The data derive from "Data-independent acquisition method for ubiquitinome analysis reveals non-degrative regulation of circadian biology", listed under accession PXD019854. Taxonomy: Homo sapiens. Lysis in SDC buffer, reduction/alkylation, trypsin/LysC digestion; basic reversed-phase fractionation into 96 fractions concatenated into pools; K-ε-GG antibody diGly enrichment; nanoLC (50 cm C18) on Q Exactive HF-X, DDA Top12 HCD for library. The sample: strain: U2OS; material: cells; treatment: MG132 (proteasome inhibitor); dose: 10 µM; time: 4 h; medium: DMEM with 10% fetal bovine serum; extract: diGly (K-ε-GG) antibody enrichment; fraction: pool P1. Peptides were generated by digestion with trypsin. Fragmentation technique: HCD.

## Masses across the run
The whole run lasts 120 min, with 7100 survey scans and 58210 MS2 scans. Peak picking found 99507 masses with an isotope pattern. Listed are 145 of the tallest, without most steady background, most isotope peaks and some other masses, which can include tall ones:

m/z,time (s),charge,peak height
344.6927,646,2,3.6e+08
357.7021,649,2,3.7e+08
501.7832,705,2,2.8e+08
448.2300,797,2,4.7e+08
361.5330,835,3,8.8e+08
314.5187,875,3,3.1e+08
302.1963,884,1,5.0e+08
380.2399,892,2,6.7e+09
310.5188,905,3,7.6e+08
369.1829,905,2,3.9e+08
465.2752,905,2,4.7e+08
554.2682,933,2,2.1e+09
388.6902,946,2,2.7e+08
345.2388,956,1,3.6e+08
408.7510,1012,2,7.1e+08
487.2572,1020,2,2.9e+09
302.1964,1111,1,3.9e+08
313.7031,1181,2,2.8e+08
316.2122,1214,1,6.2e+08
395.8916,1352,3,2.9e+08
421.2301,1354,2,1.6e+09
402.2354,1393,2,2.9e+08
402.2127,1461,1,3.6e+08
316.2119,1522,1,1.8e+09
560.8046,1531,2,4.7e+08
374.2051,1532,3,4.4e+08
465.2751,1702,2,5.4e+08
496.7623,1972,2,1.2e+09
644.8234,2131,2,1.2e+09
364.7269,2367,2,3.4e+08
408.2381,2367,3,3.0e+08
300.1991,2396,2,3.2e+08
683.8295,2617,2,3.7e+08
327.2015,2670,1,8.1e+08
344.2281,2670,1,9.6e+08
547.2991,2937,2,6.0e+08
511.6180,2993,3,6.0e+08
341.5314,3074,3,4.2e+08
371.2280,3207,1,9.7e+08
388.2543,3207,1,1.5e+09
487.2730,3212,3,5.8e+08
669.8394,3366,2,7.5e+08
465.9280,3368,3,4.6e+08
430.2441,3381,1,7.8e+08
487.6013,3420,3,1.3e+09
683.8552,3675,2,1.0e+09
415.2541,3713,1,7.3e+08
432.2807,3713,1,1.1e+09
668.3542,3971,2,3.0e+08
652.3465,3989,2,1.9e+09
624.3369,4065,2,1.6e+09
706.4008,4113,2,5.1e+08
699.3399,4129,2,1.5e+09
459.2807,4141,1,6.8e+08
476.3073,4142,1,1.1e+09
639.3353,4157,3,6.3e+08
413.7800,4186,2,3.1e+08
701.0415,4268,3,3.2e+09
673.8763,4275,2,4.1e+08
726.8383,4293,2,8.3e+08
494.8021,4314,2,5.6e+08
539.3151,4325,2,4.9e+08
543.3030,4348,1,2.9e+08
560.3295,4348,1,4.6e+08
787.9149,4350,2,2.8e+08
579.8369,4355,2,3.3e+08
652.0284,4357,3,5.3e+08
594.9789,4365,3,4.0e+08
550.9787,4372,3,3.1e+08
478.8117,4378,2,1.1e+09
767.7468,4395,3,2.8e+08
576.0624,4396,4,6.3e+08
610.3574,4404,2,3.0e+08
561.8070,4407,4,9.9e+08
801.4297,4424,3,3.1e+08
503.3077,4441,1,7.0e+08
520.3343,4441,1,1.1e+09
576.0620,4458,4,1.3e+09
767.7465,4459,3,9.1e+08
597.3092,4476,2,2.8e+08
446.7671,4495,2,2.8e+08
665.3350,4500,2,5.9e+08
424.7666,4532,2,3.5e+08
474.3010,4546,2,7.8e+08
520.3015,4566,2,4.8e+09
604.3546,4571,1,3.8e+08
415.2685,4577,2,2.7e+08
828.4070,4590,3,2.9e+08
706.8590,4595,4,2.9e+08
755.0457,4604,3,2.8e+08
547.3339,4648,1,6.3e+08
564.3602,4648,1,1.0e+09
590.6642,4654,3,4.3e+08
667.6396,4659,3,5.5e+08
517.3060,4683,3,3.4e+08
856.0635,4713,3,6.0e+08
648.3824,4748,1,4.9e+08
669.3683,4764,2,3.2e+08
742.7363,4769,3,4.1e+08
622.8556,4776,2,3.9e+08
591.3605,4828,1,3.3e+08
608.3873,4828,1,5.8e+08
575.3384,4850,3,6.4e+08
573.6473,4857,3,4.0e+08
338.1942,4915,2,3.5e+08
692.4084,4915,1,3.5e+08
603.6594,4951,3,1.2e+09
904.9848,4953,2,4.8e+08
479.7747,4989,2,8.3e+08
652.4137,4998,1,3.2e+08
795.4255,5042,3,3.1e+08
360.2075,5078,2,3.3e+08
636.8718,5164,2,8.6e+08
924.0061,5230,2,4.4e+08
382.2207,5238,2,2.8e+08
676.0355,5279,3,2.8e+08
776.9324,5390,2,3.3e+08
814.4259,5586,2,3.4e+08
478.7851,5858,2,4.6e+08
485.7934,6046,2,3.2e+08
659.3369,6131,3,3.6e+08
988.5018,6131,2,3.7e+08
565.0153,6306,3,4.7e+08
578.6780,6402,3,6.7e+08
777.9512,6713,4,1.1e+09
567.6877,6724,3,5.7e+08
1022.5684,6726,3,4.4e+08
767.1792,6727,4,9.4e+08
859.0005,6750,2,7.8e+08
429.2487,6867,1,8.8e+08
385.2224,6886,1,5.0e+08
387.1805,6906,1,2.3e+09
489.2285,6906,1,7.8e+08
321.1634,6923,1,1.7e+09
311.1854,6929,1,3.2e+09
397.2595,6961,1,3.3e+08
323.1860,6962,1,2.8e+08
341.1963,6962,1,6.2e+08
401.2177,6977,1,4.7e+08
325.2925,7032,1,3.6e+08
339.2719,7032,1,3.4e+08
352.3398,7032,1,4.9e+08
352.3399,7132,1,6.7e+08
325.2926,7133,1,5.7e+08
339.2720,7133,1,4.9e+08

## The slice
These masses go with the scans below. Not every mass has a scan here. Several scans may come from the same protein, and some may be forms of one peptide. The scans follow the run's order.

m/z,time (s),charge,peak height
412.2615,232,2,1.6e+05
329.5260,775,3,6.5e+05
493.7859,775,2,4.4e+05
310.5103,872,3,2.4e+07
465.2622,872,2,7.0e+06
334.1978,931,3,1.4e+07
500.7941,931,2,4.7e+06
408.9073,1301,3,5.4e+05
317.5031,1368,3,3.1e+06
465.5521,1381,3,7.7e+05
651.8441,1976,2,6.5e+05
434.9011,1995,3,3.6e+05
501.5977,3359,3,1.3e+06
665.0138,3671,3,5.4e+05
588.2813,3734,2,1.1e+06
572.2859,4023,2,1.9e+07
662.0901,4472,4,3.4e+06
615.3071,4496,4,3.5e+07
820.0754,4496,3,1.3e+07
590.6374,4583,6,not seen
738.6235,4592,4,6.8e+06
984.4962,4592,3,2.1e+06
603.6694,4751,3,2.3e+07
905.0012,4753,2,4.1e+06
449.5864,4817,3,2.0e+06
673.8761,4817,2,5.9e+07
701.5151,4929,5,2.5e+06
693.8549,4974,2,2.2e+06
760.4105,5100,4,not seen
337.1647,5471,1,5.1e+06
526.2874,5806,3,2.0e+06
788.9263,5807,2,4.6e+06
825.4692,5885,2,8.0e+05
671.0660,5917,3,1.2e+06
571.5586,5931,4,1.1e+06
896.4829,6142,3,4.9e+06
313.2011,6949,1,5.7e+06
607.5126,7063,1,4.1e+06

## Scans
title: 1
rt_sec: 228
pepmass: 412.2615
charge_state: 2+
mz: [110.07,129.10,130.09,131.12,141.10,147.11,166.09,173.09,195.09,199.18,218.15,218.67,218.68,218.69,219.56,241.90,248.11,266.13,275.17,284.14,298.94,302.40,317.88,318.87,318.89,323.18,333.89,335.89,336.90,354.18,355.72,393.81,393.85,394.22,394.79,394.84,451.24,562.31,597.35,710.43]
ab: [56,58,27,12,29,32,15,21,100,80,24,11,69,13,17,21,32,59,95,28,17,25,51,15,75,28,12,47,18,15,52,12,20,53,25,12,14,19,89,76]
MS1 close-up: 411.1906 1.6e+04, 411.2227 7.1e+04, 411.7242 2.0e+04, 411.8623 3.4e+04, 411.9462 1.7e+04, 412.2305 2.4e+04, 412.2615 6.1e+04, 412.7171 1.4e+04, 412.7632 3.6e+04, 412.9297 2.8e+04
Peak identities: none
Proposed sequence: unassigned

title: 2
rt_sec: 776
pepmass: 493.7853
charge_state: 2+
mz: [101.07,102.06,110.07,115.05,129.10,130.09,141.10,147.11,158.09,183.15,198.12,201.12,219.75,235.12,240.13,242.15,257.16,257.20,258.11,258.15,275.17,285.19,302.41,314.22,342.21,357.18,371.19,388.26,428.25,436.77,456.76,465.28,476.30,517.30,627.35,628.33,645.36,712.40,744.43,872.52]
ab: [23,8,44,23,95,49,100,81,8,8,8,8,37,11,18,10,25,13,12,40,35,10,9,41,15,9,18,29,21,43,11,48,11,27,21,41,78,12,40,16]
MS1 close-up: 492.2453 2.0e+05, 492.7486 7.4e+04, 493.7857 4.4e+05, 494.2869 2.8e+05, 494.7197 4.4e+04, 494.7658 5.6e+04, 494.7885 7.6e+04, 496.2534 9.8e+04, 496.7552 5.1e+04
Peak identities: 147.11 (y1 +K), 275.17 (y2 +Q), 388.26 (y3 +L), 517.30 (y4 +E), 645.36 (y5 +Q), 744.43 (y6 +V), 342.21 (b2 +K[GG]V), 712.40 (b5 +QEL), 129.10 (y1-18), 130.09 (y1-17), 257.16 (y2-18), 258.15 (y2-17), 627.35 (y5-18), 628.33 (y5-17), 314.22 (a2), 242.15 (int. LQ), 258.11 (int. QE), 357.18 (int. VQE), 371.19 (int. QEL), 101.07 (immonium Q), 102.06 (immonium E)
Proposed sequence: K[GG]VQELQK 99%
From: Exocyst complex component 5 (EXOC5, O00471)

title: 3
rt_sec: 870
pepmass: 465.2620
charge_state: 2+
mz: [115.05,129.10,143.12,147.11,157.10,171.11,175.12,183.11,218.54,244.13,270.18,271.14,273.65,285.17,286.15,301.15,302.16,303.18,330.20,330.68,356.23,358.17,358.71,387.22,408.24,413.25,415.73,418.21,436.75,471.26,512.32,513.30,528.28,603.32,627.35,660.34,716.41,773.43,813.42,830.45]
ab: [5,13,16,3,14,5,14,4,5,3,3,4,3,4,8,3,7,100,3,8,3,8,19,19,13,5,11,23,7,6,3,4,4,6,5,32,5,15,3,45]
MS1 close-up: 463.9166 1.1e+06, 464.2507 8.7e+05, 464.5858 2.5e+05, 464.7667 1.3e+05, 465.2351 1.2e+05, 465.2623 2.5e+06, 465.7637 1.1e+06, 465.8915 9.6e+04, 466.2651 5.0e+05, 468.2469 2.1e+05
Peak identities: 175.12 (y1 +R), 303.18 (y2 +Q), 418.21 (y3 +D), 660.34 (y4 +K[GG]), 330.68 (y4(2+)), 773.43 (y5 +L), 387.22 (y5(2+)), 830.45 (y6 +G), 415.73 (y6(2+)), 157.10 (b2 +VG), 270.18 (b3 +L), 512.32 (b4 +K[GG]), 627.35 (b5 +D), 285.17 (y2-18), 286.15 (y2-17), 813.42 (y6-17), 129.10 (a2), 143.12 (int. GL-28), 171.11 (int. GL), 356.23 (int. LK[GG]), 358.17 (int. K[GG]D), 413.25 (int. GLK[GG]), 471.26 (int. LK[GG]D), 528.28 (int. GLK[GG]D)
Proposed sequence: VGLK[GG]DQR 99%
From: Chromosome transmission fidelity protein 18 homolog (CHTF18, Q8WVB6)

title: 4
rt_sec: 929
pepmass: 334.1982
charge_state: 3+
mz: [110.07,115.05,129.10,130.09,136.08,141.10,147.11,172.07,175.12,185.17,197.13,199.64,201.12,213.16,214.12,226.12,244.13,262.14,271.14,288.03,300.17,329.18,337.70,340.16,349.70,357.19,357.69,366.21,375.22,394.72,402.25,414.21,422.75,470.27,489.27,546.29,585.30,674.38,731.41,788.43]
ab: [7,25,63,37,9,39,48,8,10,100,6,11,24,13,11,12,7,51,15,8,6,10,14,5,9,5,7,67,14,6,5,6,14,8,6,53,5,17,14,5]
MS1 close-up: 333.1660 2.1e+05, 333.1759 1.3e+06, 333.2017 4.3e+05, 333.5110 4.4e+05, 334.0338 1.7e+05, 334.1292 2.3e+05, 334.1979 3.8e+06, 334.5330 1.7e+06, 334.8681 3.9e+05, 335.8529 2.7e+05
Peak identities: 147.11 (y1 +K), 262.14 (y2 +D), 375.22 (y3 +I), 489.27 (y4 +N), 546.29 (y5 +G), 788.43 (y6 +K[GG]), 394.72 (y6(2+)), 213.16 (b2 +VI), 129.10 (y1-18), 130.09 (y1-17), 244.13 (y2-18), 185.17 (a2), 172.07 (int. GN), 300.17 (int. K[GG]G), 414.21 (int. K[GG]GN)
Proposed sequence: VIK[GG]GNIDK 99%
From: H(+)/Cl(-) exchange transporter 7 (CLCN7, P51798)

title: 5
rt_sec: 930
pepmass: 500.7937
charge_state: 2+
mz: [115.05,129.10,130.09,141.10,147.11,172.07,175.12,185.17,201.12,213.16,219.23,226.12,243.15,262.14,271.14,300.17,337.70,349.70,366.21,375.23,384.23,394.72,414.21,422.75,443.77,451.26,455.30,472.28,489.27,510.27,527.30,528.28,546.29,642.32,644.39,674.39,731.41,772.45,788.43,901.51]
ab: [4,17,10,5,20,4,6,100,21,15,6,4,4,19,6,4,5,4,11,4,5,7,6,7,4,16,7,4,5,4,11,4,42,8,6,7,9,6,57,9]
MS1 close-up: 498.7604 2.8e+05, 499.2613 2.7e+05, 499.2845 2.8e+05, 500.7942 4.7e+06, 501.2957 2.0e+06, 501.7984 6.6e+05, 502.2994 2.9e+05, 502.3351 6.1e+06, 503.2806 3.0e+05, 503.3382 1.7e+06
Same neutral mass as scan 4, in a different charge state and at about the same time. Recurring here: scan 4's b2, y1, y2, y3, y4, y5, y6 and y6(2+).
Peak identities: 147.11 (y1 +K), 262.14 (y2 +D), 375.23 (y3 +I), 489.27 (y4 +N), 546.29 (y5 +G), 788.43 (y6 +K[GG]), 394.72 (y6(2+)), 901.51 (y7 +I), 451.26 (y7(2+)), 213.16 (b2 +VI), 455.30 (b3 +K[GG]), 129.10 (y1-18), 130.09 (y1-17), 528.28 (y5-18), 185.17 (a2), 172.07 (int. GN), 300.17 (int. K[GG]G), 414.21 (int. K[GG]GN), 527.30 (int. IK[GG]GN)
Proposed sequence: VIK[GG]GNIDK 99%
From: H(+)/Cl(-) exchange transporter 7 (CLCN7, P51798)

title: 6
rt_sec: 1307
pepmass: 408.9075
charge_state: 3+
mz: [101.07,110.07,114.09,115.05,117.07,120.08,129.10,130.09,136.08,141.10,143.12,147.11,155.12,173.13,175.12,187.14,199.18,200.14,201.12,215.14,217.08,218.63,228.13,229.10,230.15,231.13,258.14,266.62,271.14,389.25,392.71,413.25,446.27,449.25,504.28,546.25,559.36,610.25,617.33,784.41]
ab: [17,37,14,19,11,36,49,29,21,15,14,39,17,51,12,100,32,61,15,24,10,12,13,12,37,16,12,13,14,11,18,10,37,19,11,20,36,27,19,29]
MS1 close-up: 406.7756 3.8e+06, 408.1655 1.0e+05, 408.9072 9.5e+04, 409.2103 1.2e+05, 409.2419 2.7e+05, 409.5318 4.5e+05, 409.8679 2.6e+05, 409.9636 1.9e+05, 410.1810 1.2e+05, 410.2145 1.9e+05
Peak identities: 147.11 (y1 +K), 446.27 (y3 +K[GG]G), 784.41 (y7), 392.71 (y7(2+)), 449.25 (y8(2+) +L), 215.14 (b2 +TI), 129.10 (y1-18), 130.09 (y1-17), 187.14 (a2), 258.14 (int. LGS), 110.07 (immonium H)
Proposed sequence: TIILGSGHK[GG]GK 98%
From: Centrosomal protein of 78 kDa (CEP78, Q5JTW2)

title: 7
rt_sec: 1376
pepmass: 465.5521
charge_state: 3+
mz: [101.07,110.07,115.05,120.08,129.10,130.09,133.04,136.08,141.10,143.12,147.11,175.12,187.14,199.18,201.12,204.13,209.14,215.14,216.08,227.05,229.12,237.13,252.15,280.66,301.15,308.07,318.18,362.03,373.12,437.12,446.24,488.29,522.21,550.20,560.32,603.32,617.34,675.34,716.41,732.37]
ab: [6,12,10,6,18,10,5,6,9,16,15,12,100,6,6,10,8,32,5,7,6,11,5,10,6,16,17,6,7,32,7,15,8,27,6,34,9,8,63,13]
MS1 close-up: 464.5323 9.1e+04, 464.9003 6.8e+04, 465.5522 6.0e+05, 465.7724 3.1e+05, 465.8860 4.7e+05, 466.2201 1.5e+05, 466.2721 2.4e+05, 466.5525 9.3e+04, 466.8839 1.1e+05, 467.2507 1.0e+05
Peak identities: 147.11 (y1 +K), 204.13 (y2 +G), 318.18 (y3 +N), 560.32 (y4 +K[GG]), 280.66 (y4(2+)), 617.34 (y5 +G), 732.37 (y6 +D), 308.07 (b2 +C[Carbamidomethyl]M[Oxidation]), 437.12 (b3 +E), 550.20 (b4 +L), 129.10 (y1-18), 130.09 (y1-17), 301.15 (y3-17), 373.12 (b3-64), 133.04 (a1), 522.21 (a4)
Proposed sequence: C[Carbamidomethyl]M[Oxidation]ELLDGK[GG]NGK 99%
From: Fanconi anemia group J protein (BRIP1, Q9BX63)

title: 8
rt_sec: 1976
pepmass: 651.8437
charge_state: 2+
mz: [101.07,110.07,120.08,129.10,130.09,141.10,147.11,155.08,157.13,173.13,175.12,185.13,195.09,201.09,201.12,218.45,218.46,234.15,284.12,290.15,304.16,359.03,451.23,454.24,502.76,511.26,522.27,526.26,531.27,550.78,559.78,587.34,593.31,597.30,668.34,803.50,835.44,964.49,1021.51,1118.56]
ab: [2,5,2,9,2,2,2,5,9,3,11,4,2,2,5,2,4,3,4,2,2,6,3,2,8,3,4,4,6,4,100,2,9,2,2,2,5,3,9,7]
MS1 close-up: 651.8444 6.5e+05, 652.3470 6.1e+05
Peak identities: 175.12 (y1 +R), 304.16 (y2 +E), 451.23 (y3 +F), 522.27 (y4 +A), 593.31 (y5 +A), 835.44 (y6 +K[GG]), 964.49 (y7 +E), 1021.51 (y8 +G), 511.26 (y8(2+)), 1118.56 (y9 +P), 559.78 (y9(2+)), 185.13 (b2 +LA), 550.78 (y9-18(2+)), 157.13 (a2), 155.08 (int. PG), 284.12 (int. PGE), 526.26 (int. PGEK[GG]), 597.30 (int. PGEK[GG]A), 668.34 (int. PGEK[GG]AA), 120.08 (immonium F)
Proposed sequence: LAPGEK[GG]AAFER 99%
From: Zinc finger HIT domain-containing protein 2 (ZNHIT2, Q9UHR6)

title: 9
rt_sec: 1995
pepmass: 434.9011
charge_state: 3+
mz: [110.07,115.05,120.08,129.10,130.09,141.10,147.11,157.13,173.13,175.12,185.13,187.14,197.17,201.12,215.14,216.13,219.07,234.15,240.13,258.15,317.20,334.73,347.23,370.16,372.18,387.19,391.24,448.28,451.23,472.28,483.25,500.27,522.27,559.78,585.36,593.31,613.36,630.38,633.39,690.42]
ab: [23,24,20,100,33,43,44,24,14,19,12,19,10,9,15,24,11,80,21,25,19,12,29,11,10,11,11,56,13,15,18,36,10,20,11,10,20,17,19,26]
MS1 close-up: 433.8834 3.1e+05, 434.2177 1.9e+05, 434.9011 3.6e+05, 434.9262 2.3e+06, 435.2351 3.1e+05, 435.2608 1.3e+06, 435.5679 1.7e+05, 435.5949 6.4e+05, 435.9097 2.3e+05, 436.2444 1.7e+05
Same neutral mass as scan 8, in a different charge state and at about the same time. Shared peaks include scan 8's b2, y1, y3, y4, y5 and y9(2+).
Peak identities: 175.12 (y1 +R), 451.23 (y3 +FE), 522.27 (y4 +A), 593.31 (y5 +A), 559.78 (y9(2+)), 185.13 (b2 +LA), 157.13 (a2), 120.08 (immonium F)
Proposed sequence: LAPGEK[GG]AAFER 90%
From: Zinc finger HIT domain-containing protein 2 (ZNHIT2, Q9UHR6)

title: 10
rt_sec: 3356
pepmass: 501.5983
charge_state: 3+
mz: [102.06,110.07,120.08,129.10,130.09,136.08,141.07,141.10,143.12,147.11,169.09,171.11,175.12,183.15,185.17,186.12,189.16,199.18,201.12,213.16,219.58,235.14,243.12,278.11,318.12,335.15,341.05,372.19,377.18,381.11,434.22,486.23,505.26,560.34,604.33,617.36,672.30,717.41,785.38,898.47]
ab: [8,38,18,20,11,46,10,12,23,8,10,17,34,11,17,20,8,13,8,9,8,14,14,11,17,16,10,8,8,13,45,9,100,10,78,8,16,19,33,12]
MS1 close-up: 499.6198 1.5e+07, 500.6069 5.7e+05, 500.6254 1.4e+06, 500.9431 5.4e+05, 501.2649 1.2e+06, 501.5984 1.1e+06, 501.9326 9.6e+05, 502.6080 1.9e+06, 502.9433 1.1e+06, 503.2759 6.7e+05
Peak identities: 175.12 (y1 +R), 335.15 (y2 +C[Carbamidomethyl]), 434.22 (y3 +V), 505.26 (y4 +A), 604.33 (y5 +V), 717.41 (y6 +L), 672.30 (b6), 785.38 (b7 +L), 898.47 (b8 +L), 318.12 (y2-17), 143.12 (int. VA-28), 171.11 (int. VA), 185.17 (int. LV-28), 213.16 (int. LV), 372.19 (int. EK[GG]), 486.23 (int. K[GG]DGA), 102.06 (immonium E)
Proposed sequence: GEK[GG]DGALLVAVC[Carbamidomethyl]R as its M+1 isotope 99%
From: Fanconi anemia group J protein (BRIP1, Q9BX63)

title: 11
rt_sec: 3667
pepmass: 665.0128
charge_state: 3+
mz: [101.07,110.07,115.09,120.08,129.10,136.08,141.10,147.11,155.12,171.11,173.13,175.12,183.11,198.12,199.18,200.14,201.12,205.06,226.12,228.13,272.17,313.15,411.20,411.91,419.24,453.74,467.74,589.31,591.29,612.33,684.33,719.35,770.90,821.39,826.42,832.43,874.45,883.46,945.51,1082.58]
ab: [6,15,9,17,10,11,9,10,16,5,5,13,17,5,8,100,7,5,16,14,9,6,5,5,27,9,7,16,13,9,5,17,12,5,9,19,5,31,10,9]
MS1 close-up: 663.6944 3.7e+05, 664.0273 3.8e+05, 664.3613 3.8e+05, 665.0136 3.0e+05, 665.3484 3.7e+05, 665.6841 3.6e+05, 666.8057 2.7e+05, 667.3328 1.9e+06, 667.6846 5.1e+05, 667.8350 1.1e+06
Peak identities: 175.12 (y1 +R), 272.17 (y2 +P), 419.24 (y3 +F), 591.29 (y5 +GD), 719.35 (y6 +Q), 832.43 (y7 +L), 945.51 (y8 +L), 1082.58 (y9 +H), 770.90 (y12(2+) +SEK[GG]), 883.46 (y14(2+) +PQ), 589.31 (y14(3+)), 228.13 (b2 +NI), 826.42 (y13-17(2+)), 874.45 (y14-18(2+)), 200.14 (a2), 198.12 (int. PQ-28), 226.12 (int. PQ), 313.15 (int. PQS), 684.33 (int. PQSEK[GG]), 821.39 (int. PQSEK[GG]H), 101.07 (immonium Q), 110.07 (immonium H), 120.08 (immonium F)
Proposed sequence: NIPQSEK[GG]HLLQGDFPR 99%
From: Lysocardiolipin acyltransferase 1 (LCLAT1, Q6UWP7)

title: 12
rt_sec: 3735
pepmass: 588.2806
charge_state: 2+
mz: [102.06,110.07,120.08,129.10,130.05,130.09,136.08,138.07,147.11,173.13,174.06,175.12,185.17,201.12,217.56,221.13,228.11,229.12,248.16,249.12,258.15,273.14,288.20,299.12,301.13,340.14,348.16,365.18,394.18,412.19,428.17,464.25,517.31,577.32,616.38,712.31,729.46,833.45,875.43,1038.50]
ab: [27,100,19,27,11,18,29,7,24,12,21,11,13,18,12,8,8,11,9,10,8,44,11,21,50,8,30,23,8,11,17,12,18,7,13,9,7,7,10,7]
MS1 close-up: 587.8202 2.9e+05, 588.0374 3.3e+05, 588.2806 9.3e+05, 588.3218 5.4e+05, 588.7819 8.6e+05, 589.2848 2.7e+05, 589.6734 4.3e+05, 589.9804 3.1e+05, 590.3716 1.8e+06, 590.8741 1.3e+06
Peak identities: 147.11 (y1 +K), 365.18 (y2 +W[Dioxidation]), 464.25 (y3 +V), 875.43 (y6 +TFY), 1038.50 (y7 +Y), 301.13 (b2 +HY), 712.31 (b5 +TFY), 129.10 (y1-18), 130.09 (y1-17), 348.16 (y2-17), 273.14 (a2), 221.13 (int. TF-28), 249.12 (int. TF), 394.18 (int. YTF-18), 412.19 (int. YTF), 110.07 (immonium H), 120.08 (immonium F), 136.08 (immonium Y)
Proposed sequence: HYTFYVW[Dioxidation]K 90%
From: Dol-P-Glc:Glc(2)Man(9)GlcNAc(2)-PP-Dol alpha-1,2-glucosyltransferase (ALG10, Q5BKT4) (or a close relative)

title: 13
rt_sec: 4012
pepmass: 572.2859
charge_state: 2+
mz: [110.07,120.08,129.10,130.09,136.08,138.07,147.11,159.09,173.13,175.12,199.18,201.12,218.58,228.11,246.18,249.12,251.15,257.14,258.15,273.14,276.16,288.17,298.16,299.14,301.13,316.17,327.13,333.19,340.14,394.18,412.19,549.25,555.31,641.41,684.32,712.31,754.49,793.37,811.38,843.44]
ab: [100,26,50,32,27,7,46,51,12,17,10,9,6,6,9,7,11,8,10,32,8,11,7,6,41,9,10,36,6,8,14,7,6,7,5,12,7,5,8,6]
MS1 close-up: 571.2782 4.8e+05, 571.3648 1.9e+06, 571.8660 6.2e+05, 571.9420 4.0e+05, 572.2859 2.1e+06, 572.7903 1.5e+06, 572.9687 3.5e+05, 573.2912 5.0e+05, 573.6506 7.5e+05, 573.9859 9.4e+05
Compared with scan 12, the neutral mass is about 31.99 Da lighter. Recurring here: scan 12's b2, b5 and y1. Moved by the same mass: scan 12's y2 to 333.19, y6 to 843.44.
Peak identities: 147.11 (y1 +K), 333.19 (y2 +W), 843.44 (y6), 301.13 (b2 +HY), 549.25 (b4 +TF), 712.31 (b5 +Y), 811.38 (b6 +V), 129.10 (y1-18), 130.09 (y1-17), 316.17 (y2-17), 793.37 (b6-18), 273.14 (a2), 684.32 (a5), 249.12 (int. TF), 394.18 (int. YTF-18), 412.19 (int. YTF), 110.07 (immonium H), 120.08 (immonium F), 136.08 (immonium Y), 159.09 (immonium W)
Proposed sequence: HYTFYVWK 99%
From: Dol-P-Glc:Glc(2)Man(9)GlcNAc(2)-PP-Dol alpha-1,2-glucosyltransferase (ALG10, Q5BKT4) (or a close relative)

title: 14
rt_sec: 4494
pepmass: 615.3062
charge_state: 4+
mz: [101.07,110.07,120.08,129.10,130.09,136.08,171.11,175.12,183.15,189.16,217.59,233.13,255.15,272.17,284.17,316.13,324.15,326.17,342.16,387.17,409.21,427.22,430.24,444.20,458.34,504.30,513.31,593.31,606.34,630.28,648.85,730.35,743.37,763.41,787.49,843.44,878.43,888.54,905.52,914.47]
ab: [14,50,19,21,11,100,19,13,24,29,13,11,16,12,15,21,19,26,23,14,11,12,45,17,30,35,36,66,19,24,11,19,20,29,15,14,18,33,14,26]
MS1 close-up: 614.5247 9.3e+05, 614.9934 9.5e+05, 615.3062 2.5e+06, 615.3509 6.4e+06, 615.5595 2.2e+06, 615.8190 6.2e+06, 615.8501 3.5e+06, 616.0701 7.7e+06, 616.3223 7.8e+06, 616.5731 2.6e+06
Peak identities: 284.17 (y2 +HK), 444.20 (y3 +C[Carbamidomethyl]), 630.28 (y4 +W), 743.37 (y5 +L), 878.43 (y13(2+)), 129.10 (y1-18), 130.09 (y1-17), 233.13 (a2), 326.17 (int. PID), 427.22 (int. PIDT), 101.07 (immonium Q), 110.07 (immonium H), 136.08 (immonium Y)
Proposed sequence: YPIDTLPTSK[GG]EDLQLWC[Carbamidomethyl]HK 90%
From: Lysocardiolipin acyltransferase 1 (LCLAT1, Q6UWP7)
Looks chimeric with: LGVGAATHVVIYDASDQGLYSAPR, 4+, precursor 615.82. Ions: 171.11 (b2), 175.12 (y1), 272.17 (y2), 430.24 (y4), 593.31 (y5), 763.41 (y7), 905.52 (b10)

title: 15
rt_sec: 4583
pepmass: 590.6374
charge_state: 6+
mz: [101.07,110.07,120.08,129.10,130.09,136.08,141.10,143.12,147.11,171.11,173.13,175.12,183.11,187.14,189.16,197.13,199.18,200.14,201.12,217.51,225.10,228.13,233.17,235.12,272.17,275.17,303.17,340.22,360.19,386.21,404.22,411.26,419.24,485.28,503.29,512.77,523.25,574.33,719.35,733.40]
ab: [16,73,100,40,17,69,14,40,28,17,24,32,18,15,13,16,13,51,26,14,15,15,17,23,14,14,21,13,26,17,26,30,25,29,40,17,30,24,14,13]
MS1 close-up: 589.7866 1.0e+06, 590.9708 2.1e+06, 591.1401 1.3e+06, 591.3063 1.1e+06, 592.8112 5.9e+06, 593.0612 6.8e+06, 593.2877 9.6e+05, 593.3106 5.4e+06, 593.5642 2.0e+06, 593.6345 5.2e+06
Relative to scan 11, this peptide measures about 1545.76 Da heavier. The peaks in common include that scan's b2, y1, y2, y3 and y6.
Peak identities: 175.12 (y1 +R), 272.17 (y2 +P), 419.24 (y3 +F), 719.35 (y6 +QGD), 228.13 (b2 +NL), 200.14 (a2), 101.07 (immonium Q), 110.07 (immonium H), 120.08 (immonium F), 136.08 (immonium Y)
Proposed sequence: NLDAVHDITVAYPHNIPQSEK[GG]HLLQGDFPR 60%
From: Lysocardiolipin acyltransferase 1 (LCLAT1, Q6UWP7), if the peptide is right

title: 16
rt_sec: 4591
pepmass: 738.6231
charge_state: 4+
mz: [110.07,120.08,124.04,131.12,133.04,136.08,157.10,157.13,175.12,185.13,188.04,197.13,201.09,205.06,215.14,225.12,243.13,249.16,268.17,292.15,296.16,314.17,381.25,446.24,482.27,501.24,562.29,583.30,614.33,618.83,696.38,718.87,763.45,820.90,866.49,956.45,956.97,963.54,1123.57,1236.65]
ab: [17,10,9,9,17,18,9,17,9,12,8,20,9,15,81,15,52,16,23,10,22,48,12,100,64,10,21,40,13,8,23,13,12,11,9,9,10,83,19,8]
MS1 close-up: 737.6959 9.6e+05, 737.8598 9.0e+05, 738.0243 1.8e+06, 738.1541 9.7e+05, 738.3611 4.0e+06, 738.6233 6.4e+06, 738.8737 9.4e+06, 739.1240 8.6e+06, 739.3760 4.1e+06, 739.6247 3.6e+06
Peak identities: 175.12 (y1 +R), 446.24 (y4 +PSS), 583.30 (y5 +H), 292.15 (y5(2+)), 696.38 (y6 +L), 866.49 (y8 +GL), 963.54 (y9 +P), 482.27 (y9(2+)), 1123.57 (y10 +C[Carbamidomethyl]), 562.29 (y10(2+)), 1236.65 (y11 +L), 618.83 (y11(2+)), 718.87 (y13(2+) +AE), 820.90 (y15(2+) +GM[Oxidation]), 243.13 (b2 +EL), 314.17 (b3 +A), 225.12 (b2-18), 296.16 (b3-18), 215.14 (a2), 157.10 (int. VG), 157.13 (int. LA-28), 185.13 (int. LA), 201.09 (int. AE), 205.06 (int. GM[Oxidation]), 268.17 (int. PGL), 381.25 (int. PGLL), 501.24 (int. GSNK[GG]), 110.07 (immonium H), 133.04 (immonium C(cam))
Proposed sequence: ELALGSNK[GG]LGDVGM[Oxidation]AELC[Carbamidomethyl]PGLLHPSSR 99%
From: Ribonuclease inhibitor (RNH1, P13489)

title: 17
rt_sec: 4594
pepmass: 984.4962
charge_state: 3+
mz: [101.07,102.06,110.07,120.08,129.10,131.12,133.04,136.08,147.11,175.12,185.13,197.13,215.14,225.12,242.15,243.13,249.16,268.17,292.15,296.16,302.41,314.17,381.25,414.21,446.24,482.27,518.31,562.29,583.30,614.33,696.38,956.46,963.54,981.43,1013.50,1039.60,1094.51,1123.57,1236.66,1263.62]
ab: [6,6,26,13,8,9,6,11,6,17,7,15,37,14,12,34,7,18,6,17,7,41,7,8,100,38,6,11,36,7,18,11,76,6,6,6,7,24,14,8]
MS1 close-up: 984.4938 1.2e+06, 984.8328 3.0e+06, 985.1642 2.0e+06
Same neutral mass as scan 16, in a different charge state and at about the same time. Shared peaks include scan 16's y5, y5(2+), y6, y9, y9(2+), y10, y10(2+) and y11.
Peak identities: 175.12 (y1 +R), 446.24 (y4 +PSS), 583.30 (y5 +H), 292.15 (y5(2+)), 696.38 (y6 +L), 963.54 (y9 +PGL), 482.27 (y9(2+)), 1123.57 (y10 +C[Carbamidomethyl]), 562.29 (y10(2+)), 1236.66 (y11 +L), 956.46 (y18(2+)), 243.13 (b2 +EL), 314.17 (b3 +A), 225.12 (b2-18), 296.16 (b3-18), 102.06 (a1), 215.14 (a2), 185.13 (int. LA), 242.15 (int. ALG), 268.17 (int. PGL), 381.25 (int. PGLL), 518.31 (int. PGLLH), 110.07 (immonium H), 133.04 (immonium C(cam))
Proposed sequence: ELALGSNK[GG]LGDVGM[Oxidation]AELC[Carbamidomethyl]PGLLHPSSR 90%
From: Ribonuclease inhibitor (RNH1, P13489)

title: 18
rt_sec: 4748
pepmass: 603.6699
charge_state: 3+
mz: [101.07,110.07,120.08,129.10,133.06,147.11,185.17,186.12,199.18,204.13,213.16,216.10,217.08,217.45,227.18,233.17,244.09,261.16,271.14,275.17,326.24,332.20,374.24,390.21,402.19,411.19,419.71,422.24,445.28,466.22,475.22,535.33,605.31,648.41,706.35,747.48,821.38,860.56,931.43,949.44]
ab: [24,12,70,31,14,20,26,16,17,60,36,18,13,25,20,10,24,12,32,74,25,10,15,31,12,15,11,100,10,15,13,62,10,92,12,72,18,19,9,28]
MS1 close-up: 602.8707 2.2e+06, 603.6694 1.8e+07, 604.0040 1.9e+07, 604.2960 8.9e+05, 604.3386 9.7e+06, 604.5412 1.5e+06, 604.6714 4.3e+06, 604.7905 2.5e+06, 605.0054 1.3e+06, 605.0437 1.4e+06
Peak identities: 147.11 (y1 +K), 204.13 (y2 +G), 275.17 (y3 +A), 422.24 (y4 +F), 535.33 (y5 +I), 648.41 (y6 +L), 747.48 (y7 +V), 374.24 (y7(2+)), 860.56 (y8 +L), 390.21 (b2 +FK[GG]), 605.31 (b4 +SQ), 706.35 (b5 +T), 821.38 (b6 +D), 411.19 (b6(2+)), 949.44 (b7 +Q), 475.22 (b7(2+)), 129.10 (y1-18), 186.12 (y2-18), 402.19 (b6-18(2+)), 931.43 (b7-18), 466.22 (b7-18(2+)), 185.17 (int. LV-28), 199.18 (int. LI-28), 213.16 (int. LV), 216.10 (int. SQ), 217.08 (int. TD), 227.18 (int. LI), 233.17 (int. IF-28), 244.09 (int. DQ), 261.16 (int. IF), 326.24 (int. LVL), 332.20 (int. IFA), 445.28 (int. LIFA), 101.07 (immonium Q), 120.08 (immonium F)
Proposed sequence: FK[GG]SQTDQLVLIFAGK 99%
From: Ubiquilin-2 (UBQLN2, Q9UHD9)

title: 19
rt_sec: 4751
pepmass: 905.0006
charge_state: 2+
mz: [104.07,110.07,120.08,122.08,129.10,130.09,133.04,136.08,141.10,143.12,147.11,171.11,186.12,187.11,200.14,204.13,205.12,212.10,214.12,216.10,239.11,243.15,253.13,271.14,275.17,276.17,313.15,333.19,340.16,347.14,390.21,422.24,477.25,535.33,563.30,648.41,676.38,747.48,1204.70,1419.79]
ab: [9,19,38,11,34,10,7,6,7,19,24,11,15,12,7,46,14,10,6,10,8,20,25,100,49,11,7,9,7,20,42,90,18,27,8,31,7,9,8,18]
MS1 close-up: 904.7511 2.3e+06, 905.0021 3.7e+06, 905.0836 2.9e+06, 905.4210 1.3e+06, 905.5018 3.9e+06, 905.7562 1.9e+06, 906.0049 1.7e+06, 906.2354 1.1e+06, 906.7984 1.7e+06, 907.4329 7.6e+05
Same neutral mass as scan 18, at another charge and at about the same time. Shared peaks include scan 18's b2, y1, y2, y3, y4, y5, y6 and y7.
Peak identities: 147.11 (y1 +K), 204.13 (y2 +G), 275.17 (y3 +A), 422.24 (y4 +F), 535.33 (y5 +I), 648.41 (y6 +L), 747.48 (y7 +V), 1204.70 (y11), 1419.79 (y13 +SQ), 390.21 (b2 +FK[GG]), 477.25 (b3 +S), 129.10 (y1-18), 130.09 (y1-17), 186.12 (y2-18), 187.11 (y2-17), 216.10 (int. SQ), 120.08 (immonium F)
Proposed sequence: FK[GG]SQTDQLVLIFAGK 99%
From: Ubiquilin-2 (UBQLN2, Q9UHD9)

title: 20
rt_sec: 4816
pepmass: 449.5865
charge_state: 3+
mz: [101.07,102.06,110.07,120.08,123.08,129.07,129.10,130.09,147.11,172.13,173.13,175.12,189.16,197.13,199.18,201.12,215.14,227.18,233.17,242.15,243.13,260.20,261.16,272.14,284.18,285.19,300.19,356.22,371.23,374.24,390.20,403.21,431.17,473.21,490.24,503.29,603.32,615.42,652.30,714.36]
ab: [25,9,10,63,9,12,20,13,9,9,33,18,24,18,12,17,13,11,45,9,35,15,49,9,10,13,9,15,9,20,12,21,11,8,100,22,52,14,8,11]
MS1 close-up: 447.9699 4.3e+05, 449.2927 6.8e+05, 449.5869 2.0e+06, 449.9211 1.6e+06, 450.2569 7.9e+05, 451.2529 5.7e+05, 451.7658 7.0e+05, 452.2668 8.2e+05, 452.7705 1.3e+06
Peak identities: 175.12 (y1 +R), 403.21 (y3 +NN), 490.24 (y4 +S), 603.32 (y5 +I), 261.16 (b2 +FL), 374.24 (b3 +L), 503.29 (b4 +E), 272.14 (y2-17), 473.21 (y4-17), 714.36 (y6-17), 233.17 (a2), 173.13 (int. IS-28), 199.18 (int. LL-28), 201.12 (int. IS), 215.14 (int. LE-28), 227.18 (int. LL), 242.15 (int. LQ), 243.13 (int. LE), 356.22 (int. LLE), 101.07 (immonium Q), 102.06 (immonium E), 120.08 (immonium F)
Proposed sequence: FLLELQISNNR 99%
From: Ribonuclease inhibitor (RNH1, P13489)

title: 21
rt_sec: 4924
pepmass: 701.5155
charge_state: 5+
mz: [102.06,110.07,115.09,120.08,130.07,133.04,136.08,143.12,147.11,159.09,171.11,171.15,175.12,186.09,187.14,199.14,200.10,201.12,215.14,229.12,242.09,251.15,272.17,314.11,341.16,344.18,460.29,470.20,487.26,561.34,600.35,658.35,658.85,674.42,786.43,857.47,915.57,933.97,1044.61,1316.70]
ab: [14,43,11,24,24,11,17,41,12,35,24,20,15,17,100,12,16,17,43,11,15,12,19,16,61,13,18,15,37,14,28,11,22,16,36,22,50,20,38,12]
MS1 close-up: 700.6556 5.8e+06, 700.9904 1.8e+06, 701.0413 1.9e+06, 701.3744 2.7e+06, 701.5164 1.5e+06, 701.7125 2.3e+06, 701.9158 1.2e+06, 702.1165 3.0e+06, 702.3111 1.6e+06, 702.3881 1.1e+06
Peak identities: none
Proposed sequence: no reliable match

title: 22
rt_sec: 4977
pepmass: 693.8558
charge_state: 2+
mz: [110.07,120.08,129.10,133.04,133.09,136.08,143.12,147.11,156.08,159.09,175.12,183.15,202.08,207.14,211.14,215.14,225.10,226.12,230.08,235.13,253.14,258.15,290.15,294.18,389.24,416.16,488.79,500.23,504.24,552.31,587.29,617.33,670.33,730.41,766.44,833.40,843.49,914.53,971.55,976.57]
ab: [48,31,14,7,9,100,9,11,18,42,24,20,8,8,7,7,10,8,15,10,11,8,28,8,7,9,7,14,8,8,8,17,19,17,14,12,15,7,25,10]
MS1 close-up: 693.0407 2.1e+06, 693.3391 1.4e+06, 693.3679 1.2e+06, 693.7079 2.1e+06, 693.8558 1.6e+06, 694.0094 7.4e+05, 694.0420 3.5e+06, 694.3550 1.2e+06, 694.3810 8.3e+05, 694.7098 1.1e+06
Peak identities: 175.12 (y1 +R), 290.15 (y2 +D), 504.24 (y4 +VD), 617.33 (y5 +L), 730.41 (y6 +I), 843.49 (y7 +L), 914.53 (y8 +A), 971.55 (y9 +G), 230.08 (b2 +ND), 416.16 (b3 +W), 202.08 (a2), 159.09 (immonium W)
Proposed sequence: NDWGALILVDDR 99%
From: Fanconi anemia group J protein (BRIP1, Q9BX63)

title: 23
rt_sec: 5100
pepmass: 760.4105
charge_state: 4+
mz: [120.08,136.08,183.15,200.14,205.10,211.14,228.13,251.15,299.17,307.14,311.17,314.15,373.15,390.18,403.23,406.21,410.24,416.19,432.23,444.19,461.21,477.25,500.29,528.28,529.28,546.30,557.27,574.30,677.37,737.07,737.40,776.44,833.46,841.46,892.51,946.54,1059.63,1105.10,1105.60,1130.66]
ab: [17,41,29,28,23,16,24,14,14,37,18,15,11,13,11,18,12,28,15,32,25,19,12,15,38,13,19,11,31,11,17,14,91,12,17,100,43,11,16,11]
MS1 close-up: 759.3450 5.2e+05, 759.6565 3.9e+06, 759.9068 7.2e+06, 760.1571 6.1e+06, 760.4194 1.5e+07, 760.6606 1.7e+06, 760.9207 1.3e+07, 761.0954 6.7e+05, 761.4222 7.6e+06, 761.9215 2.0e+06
Peak identities: none
Proposed sequence: unassigned
A peptide near this m/z would explain some peaks: FGANAILGVSLAVC[Carbamidomethyl]K, 2+, precursor 760.42. Ions: 205.10 (b2), 307.14 (y2), 390.18 (b4), 406.21 (y3), 461.21 (b5), 477.25 (y4), 574.30 (b6), 677.37 (y6), 776.44 (y7), 833.46 (y8), 946.54 (y9), 1059.63 (y10), 1130.66 (y11)

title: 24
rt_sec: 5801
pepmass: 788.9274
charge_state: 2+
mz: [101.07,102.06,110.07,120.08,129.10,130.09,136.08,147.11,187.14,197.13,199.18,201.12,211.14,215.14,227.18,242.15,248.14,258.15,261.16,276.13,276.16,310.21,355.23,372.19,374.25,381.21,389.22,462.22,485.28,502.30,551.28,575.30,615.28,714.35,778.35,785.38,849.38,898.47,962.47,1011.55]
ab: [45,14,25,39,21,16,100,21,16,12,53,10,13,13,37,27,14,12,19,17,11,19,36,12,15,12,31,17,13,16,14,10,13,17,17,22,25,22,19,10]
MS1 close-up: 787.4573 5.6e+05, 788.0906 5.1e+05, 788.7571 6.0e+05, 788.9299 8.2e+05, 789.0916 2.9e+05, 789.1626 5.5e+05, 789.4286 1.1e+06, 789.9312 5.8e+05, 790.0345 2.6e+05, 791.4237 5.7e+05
Peak identities: 147.11 (y1 +K), 381.21 (y3 +SF), 615.28 (y5 +SM[Oxidation]), 778.35 (y6 +Y), 849.38 (y7 +A), 962.47 (y8 +L), 227.18 (b2 +IL), 355.23 (b3 +Q), 502.30 (b4 +F), 129.10 (y1-18), 130.09 (y1-17), 551.28 (y5-64), 714.35 (y6-64), 785.38 (y7-64), 898.47 (y8-64), 1011.55 (y9-64), 485.28 (b4-17), 199.18 (a2), 242.15 (int. LQ), 248.14 (int. QF-28), 261.16 (int. FL), 276.13 (int. QF), 374.25 (int. FLL), 389.22 (int. LQF), 101.07 (immonium Q), 120.08 (immonium F), 136.08 (immonium Y)
Proposed sequence: ILQFLLAYSM[Oxidation]SFK 99%
From: Dol-P-Glc:Glc(2)Man(9)GlcNAc(2)-PP-Dol alpha-1,2-glucosyltransferase (ALG10, Q5BKT4) (or a close relative)

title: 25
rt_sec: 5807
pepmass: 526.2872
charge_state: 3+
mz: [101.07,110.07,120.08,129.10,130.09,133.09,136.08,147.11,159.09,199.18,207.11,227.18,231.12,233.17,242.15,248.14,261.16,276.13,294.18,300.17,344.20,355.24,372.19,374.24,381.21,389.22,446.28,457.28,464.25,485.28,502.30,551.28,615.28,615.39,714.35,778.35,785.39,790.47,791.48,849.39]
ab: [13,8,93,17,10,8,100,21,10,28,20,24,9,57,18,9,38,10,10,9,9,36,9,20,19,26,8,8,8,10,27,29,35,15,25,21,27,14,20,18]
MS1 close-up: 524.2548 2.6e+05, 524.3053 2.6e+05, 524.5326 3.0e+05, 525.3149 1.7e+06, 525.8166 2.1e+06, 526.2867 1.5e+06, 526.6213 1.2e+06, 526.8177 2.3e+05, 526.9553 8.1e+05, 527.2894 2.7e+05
Same neutral mass as scan 24, in a different charge state and at about the same time. Recurring here: that scan's b2, b3, b4, y1, y3, y5, y6 and y7.
Peak identities: 147.11 (y1 +K), 294.18 (y2 +F), 381.21 (y3 +S), 615.28 (y5 +SM[Oxidation]), 778.35 (y6 +Y), 849.39 (y7 +A), 227.18 (b2 +IL), 355.24 (b3 +Q), 502.30 (b4 +F), 615.39 (b5 +L), 129.10 (y1-18), 130.09 (y1-17), 464.25 (y4-64), 551.28 (y5-64), 714.35 (y6-64), 785.39 (y7-64), 485.28 (b4-17), 199.18 (a2), 233.17 (int. FL-28), 242.15 (int. LQ), 248.14 (int. QF-28), 261.16 (int. FL), 276.13 (int. QF), 374.24 (int. FLL), 389.22 (int. LQF), 101.07 (immonium Q), 120.08 (immonium F), 136.08 (immonium Y)
Proposed sequence: ILQFLLAYSM[Oxidation]SFK 99%
From: Dol-P-Glc:Glc(2)Man(9)GlcNAc(2)-PP-Dol alpha-1,2-glucosyltransferase (ALG10, Q5BKT4) (or a close relative)

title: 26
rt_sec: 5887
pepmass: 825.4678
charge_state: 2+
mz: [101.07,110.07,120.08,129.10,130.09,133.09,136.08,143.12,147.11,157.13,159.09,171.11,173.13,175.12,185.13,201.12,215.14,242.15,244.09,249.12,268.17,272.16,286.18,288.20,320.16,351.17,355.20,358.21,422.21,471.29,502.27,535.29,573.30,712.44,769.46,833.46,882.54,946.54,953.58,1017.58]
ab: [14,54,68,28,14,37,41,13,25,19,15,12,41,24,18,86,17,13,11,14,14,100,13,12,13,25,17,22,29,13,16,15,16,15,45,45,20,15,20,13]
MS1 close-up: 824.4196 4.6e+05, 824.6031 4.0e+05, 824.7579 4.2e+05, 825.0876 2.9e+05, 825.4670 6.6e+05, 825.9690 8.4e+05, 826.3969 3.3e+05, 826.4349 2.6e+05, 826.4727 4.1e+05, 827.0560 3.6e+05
Peak identities: 147.11 (y1 +K), 351.17 (y3 +GM[Oxidation]), 422.21 (y4 +A), 535.29 (y5 +L), 833.46 (y9), 946.54 (y10 +I), 1017.58 (y11 +A), 201.12 (b2 +SL), 272.16 (b3 +A), 129.10 (y1-18), 130.09 (y1-17), 358.21 (y4-64), 471.29 (y5-64), 712.44 (y8-64), 769.46 (y9-64), 882.54 (y10-64), 953.58 (y11-64), 173.13 (a2), 143.12 (int. IG-28), 157.13 (int. LA-28), 171.11 (int. IG), 185.13 (int. LA), 215.14 (int. IT), 242.15 (int. AIG), 249.12 (int. TF), 268.17 (int. AIT-18), 286.18 (int. AIT), 320.16 (int. TFA), 120.08 (immonium F)
Proposed sequence: SLAITFAIGGALLAGM[Oxidation]K 99%
From: Protein SCO1 homolog, mitochondrial (SCO1, O75880)

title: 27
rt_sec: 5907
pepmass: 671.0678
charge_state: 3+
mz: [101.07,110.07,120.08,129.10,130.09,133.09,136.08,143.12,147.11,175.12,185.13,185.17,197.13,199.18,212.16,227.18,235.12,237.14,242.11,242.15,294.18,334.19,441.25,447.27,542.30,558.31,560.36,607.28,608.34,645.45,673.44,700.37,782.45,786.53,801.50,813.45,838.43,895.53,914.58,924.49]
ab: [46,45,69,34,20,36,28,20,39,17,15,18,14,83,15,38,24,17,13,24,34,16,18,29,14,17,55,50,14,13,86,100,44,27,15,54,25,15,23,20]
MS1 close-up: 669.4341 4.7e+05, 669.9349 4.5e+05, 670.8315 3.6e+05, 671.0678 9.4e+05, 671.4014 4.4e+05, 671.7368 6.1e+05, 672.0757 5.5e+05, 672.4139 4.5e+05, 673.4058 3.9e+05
Peak identities: none
Proposed sequence: none found

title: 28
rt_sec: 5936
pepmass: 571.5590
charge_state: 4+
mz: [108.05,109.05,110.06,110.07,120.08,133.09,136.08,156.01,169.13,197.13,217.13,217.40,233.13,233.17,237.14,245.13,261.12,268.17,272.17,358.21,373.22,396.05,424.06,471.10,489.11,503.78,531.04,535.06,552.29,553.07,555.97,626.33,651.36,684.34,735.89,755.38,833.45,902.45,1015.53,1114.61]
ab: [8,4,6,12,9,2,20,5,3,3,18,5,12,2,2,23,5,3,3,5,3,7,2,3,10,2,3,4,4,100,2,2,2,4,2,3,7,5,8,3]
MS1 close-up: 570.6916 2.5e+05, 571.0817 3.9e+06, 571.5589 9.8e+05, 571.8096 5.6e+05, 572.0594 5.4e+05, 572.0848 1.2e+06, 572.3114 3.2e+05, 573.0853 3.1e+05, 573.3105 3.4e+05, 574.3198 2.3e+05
Peak identities: 272.17 (y2 +PR), 373.22 (y3 +T), 684.34 (y6 +SSH), 755.38 (y7 +A), 902.45 (y8 +F), 1015.53 (y9 +L), 1114.61 (y10 +V), 626.33 (y11(2+) +H), 833.45 (y15(2+)), 555.97 (y15(3+)), 261.12 (b2 +YP), 233.13 (a2), 268.17 (int. PVA), 358.21 (int. PFL), 552.29 (int. PVAFH), 651.36 (int. PVAFHV), 110.07 (immonium H), 120.08 (immonium F), 136.08 (immonium Y)
Proposed sequence: YPPFLPVAFHVLFASSHTPR 99%
From: Chromosome transmission fidelity protein 18 homolog (CHTF18, Q8WVB6)

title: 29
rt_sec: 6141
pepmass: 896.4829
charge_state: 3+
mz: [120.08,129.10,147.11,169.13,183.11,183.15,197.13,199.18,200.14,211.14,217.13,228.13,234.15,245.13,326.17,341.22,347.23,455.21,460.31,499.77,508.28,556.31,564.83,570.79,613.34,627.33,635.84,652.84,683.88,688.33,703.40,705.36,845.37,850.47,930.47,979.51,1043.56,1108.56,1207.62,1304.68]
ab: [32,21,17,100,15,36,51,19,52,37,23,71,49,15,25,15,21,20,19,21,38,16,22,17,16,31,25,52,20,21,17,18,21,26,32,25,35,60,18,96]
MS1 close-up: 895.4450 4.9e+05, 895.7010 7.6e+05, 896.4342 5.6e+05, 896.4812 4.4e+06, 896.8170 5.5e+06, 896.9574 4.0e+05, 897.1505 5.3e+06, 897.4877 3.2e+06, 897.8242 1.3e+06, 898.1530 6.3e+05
Peak identities: 147.11 (y1 +K), 234.15 (y2 +S), 347.23 (y3 +L), 460.31 (y4 +L), 703.40 (y6 +NE), 850.47 (y7 +F), 979.51 (y8 +E), 1108.56 (y9 +E), 1207.62 (y10 +V), 1304.68 (y11 +P), 652.84 (y11(2+)), 211.14 (b2 +IP), 688.33 (b6), 930.47 (b7 +K[GG]), 1043.56 (b8 +I), 635.84 (b10(2+) +IN), 129.10 (y1-18), 627.33 (b10-17(2+)), 683.88 (b11-17(2+)), 183.15 (a2), 169.13 (int. PV-28), 197.13 (int. PV), 200.14 (int. IN-28), 217.13 (int. PF-28), 228.13 (int. IN), 245.13 (int. PF), 326.17 (int. PVE), 341.22 (int. IIN), 455.21 (int. PVEE), 120.08 (immonium F)
Proposed sequence: IPFTNDK[GG]IINLPVEEFNELLSK 99%
From: Endoplasmic reticulum membrane sensor NFE2L1 (NFE2L1, Q14494)

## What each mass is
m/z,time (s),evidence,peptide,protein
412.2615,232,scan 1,unknown,-
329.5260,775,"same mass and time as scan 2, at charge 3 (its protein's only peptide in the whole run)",K[GG]VQELQK,EXOC5 (rests on one peptide)
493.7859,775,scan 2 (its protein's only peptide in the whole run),K[GG]VQELQK,EXOC5 (rests on one peptide)
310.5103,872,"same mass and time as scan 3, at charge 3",VGLK[GG]DQR,CHTF18
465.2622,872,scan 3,VGLK[GG]DQR,CHTF18
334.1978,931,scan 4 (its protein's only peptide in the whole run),VIK[GG]GNIDK,CLCN7 (rests on one peptide)
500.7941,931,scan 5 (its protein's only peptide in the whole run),VIK[GG]GNIDK,CLCN7 (rests on one peptide)
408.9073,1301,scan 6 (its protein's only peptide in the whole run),TIILGSGHK[GG]GK,CEP78 (rests on one peptide)
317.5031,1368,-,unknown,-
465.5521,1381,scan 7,C[Carbamidomethyl]M[Oxidation]ELLDGK[GG]NGK,BRIP1
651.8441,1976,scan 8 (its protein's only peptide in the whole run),LAPGEK[GG]AAFER,ZNHIT2 (rests on one peptide)
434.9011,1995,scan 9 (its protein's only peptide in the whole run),LAPGEK[GG]AAFER,ZNHIT2 (rests on one peptide)
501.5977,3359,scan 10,GEK[GG]DGALLVAVC[Carbamidomethyl]R as its M+1 isotope,BRIP1
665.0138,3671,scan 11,NIPQSEK[GG]HLLQGDFPR,LCLAT1
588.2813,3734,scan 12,HYTFYVW[Dioxidation]K,ALG10 (or a close relative)
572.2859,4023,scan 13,HYTFYVWK,ALG10 (or a close relative)
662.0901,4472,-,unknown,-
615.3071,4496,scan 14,YPIDTLPTSK[GG]EDLQLWC[Carbamidomethyl]HK,LCLAT1
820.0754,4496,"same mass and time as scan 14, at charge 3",YPIDTLPTSK[GG]EDLQLWC[Carbamidomethyl]HK,LCLAT1
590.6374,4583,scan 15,NLDAVHDITVAYPHNIPQSEK[GG]HLLQGDFPR (uncertain),"LCLAT1, if the peptide is right"
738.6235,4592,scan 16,ELALGSNK[GG]LGDVGM[Oxidation]AELC[Carbamidomethyl]PGLLHPSSR,RNH1
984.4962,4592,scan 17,ELALGSNK[GG]LGDVGM[Oxidation]AELC[Carbamidomethyl]PGLLHPSSR,RNH1
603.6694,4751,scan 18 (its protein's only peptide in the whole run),FK[GG]SQTDQLVLIFAGK,UBQLN2 (rests on one peptide)
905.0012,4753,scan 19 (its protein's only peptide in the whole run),FK[GG]SQTDQLVLIFAGK,UBQLN2 (rests on one peptide)
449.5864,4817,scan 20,FLLELQISNNR,RNH1
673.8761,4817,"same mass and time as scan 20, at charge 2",FLLELQISNNR,RNH1
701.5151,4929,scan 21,unknown,-
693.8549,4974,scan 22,NDWGALILVDDR,BRIP1
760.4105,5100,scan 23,unknown,-
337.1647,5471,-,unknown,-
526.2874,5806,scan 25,ILQFLLAYSM[Oxidation]SFK,ALG10 (or a close relative)
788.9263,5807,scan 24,ILQFLLAYSM[Oxidation]SFK,ALG10 (or a close relative)
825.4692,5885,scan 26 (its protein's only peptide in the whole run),SLAITFAIGGALLAGM[Oxidation]K,SCO1 (rests on one peptide)
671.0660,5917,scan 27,unknown,-
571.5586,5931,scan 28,YPPFLPVAFHVLFASSHTPR,CHTF18
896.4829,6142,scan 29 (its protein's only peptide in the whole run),IPFTNDK[GG]IINLPVEEFNELLSK,NFE2L1 (rests on one peptide)
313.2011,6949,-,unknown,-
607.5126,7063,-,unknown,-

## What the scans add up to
- Scans 3 and 28: 2 peptides of Chromosome transmission fidelity protein 18 homolog (CHTF18, Q8WVB6). These scans cover residues 577-583 and 697-716 of its 975 residues.
- Scans 7, 10 and 22: 3 peptides of Fanconi anemia group J protein (BRIP1, Q9BX63). These scans cover residues 298-308, 750-762 and 837-848 of its 1249 residues.
- Scans 11 and 14: 2 peptides of Lysocardiolipin acyltransferase 1 (LCLAT1, Q6UWP7). These scans cover residues 264-279 and 288-306 of its 414 residues. Scan 15 may belong here too.
- Scans 12, 13, 24 and 25: 2 peptides of Dol-P-Glc:Glc(2)Man(9)GlcNAc(2)-PP-Dol alpha-1,2-glucosyltransferase (ALG10, Q5BKT4). These scans cover residues 233-245 and 353-360 of its 473 residues. Each could also come from a close relative.
- Scans 16, 17 and 20: 2 peptides of Ribonuclease inhibitor (RNH1, P13489). These scans cover residues 231-257 and 342-352 of its 461 residues.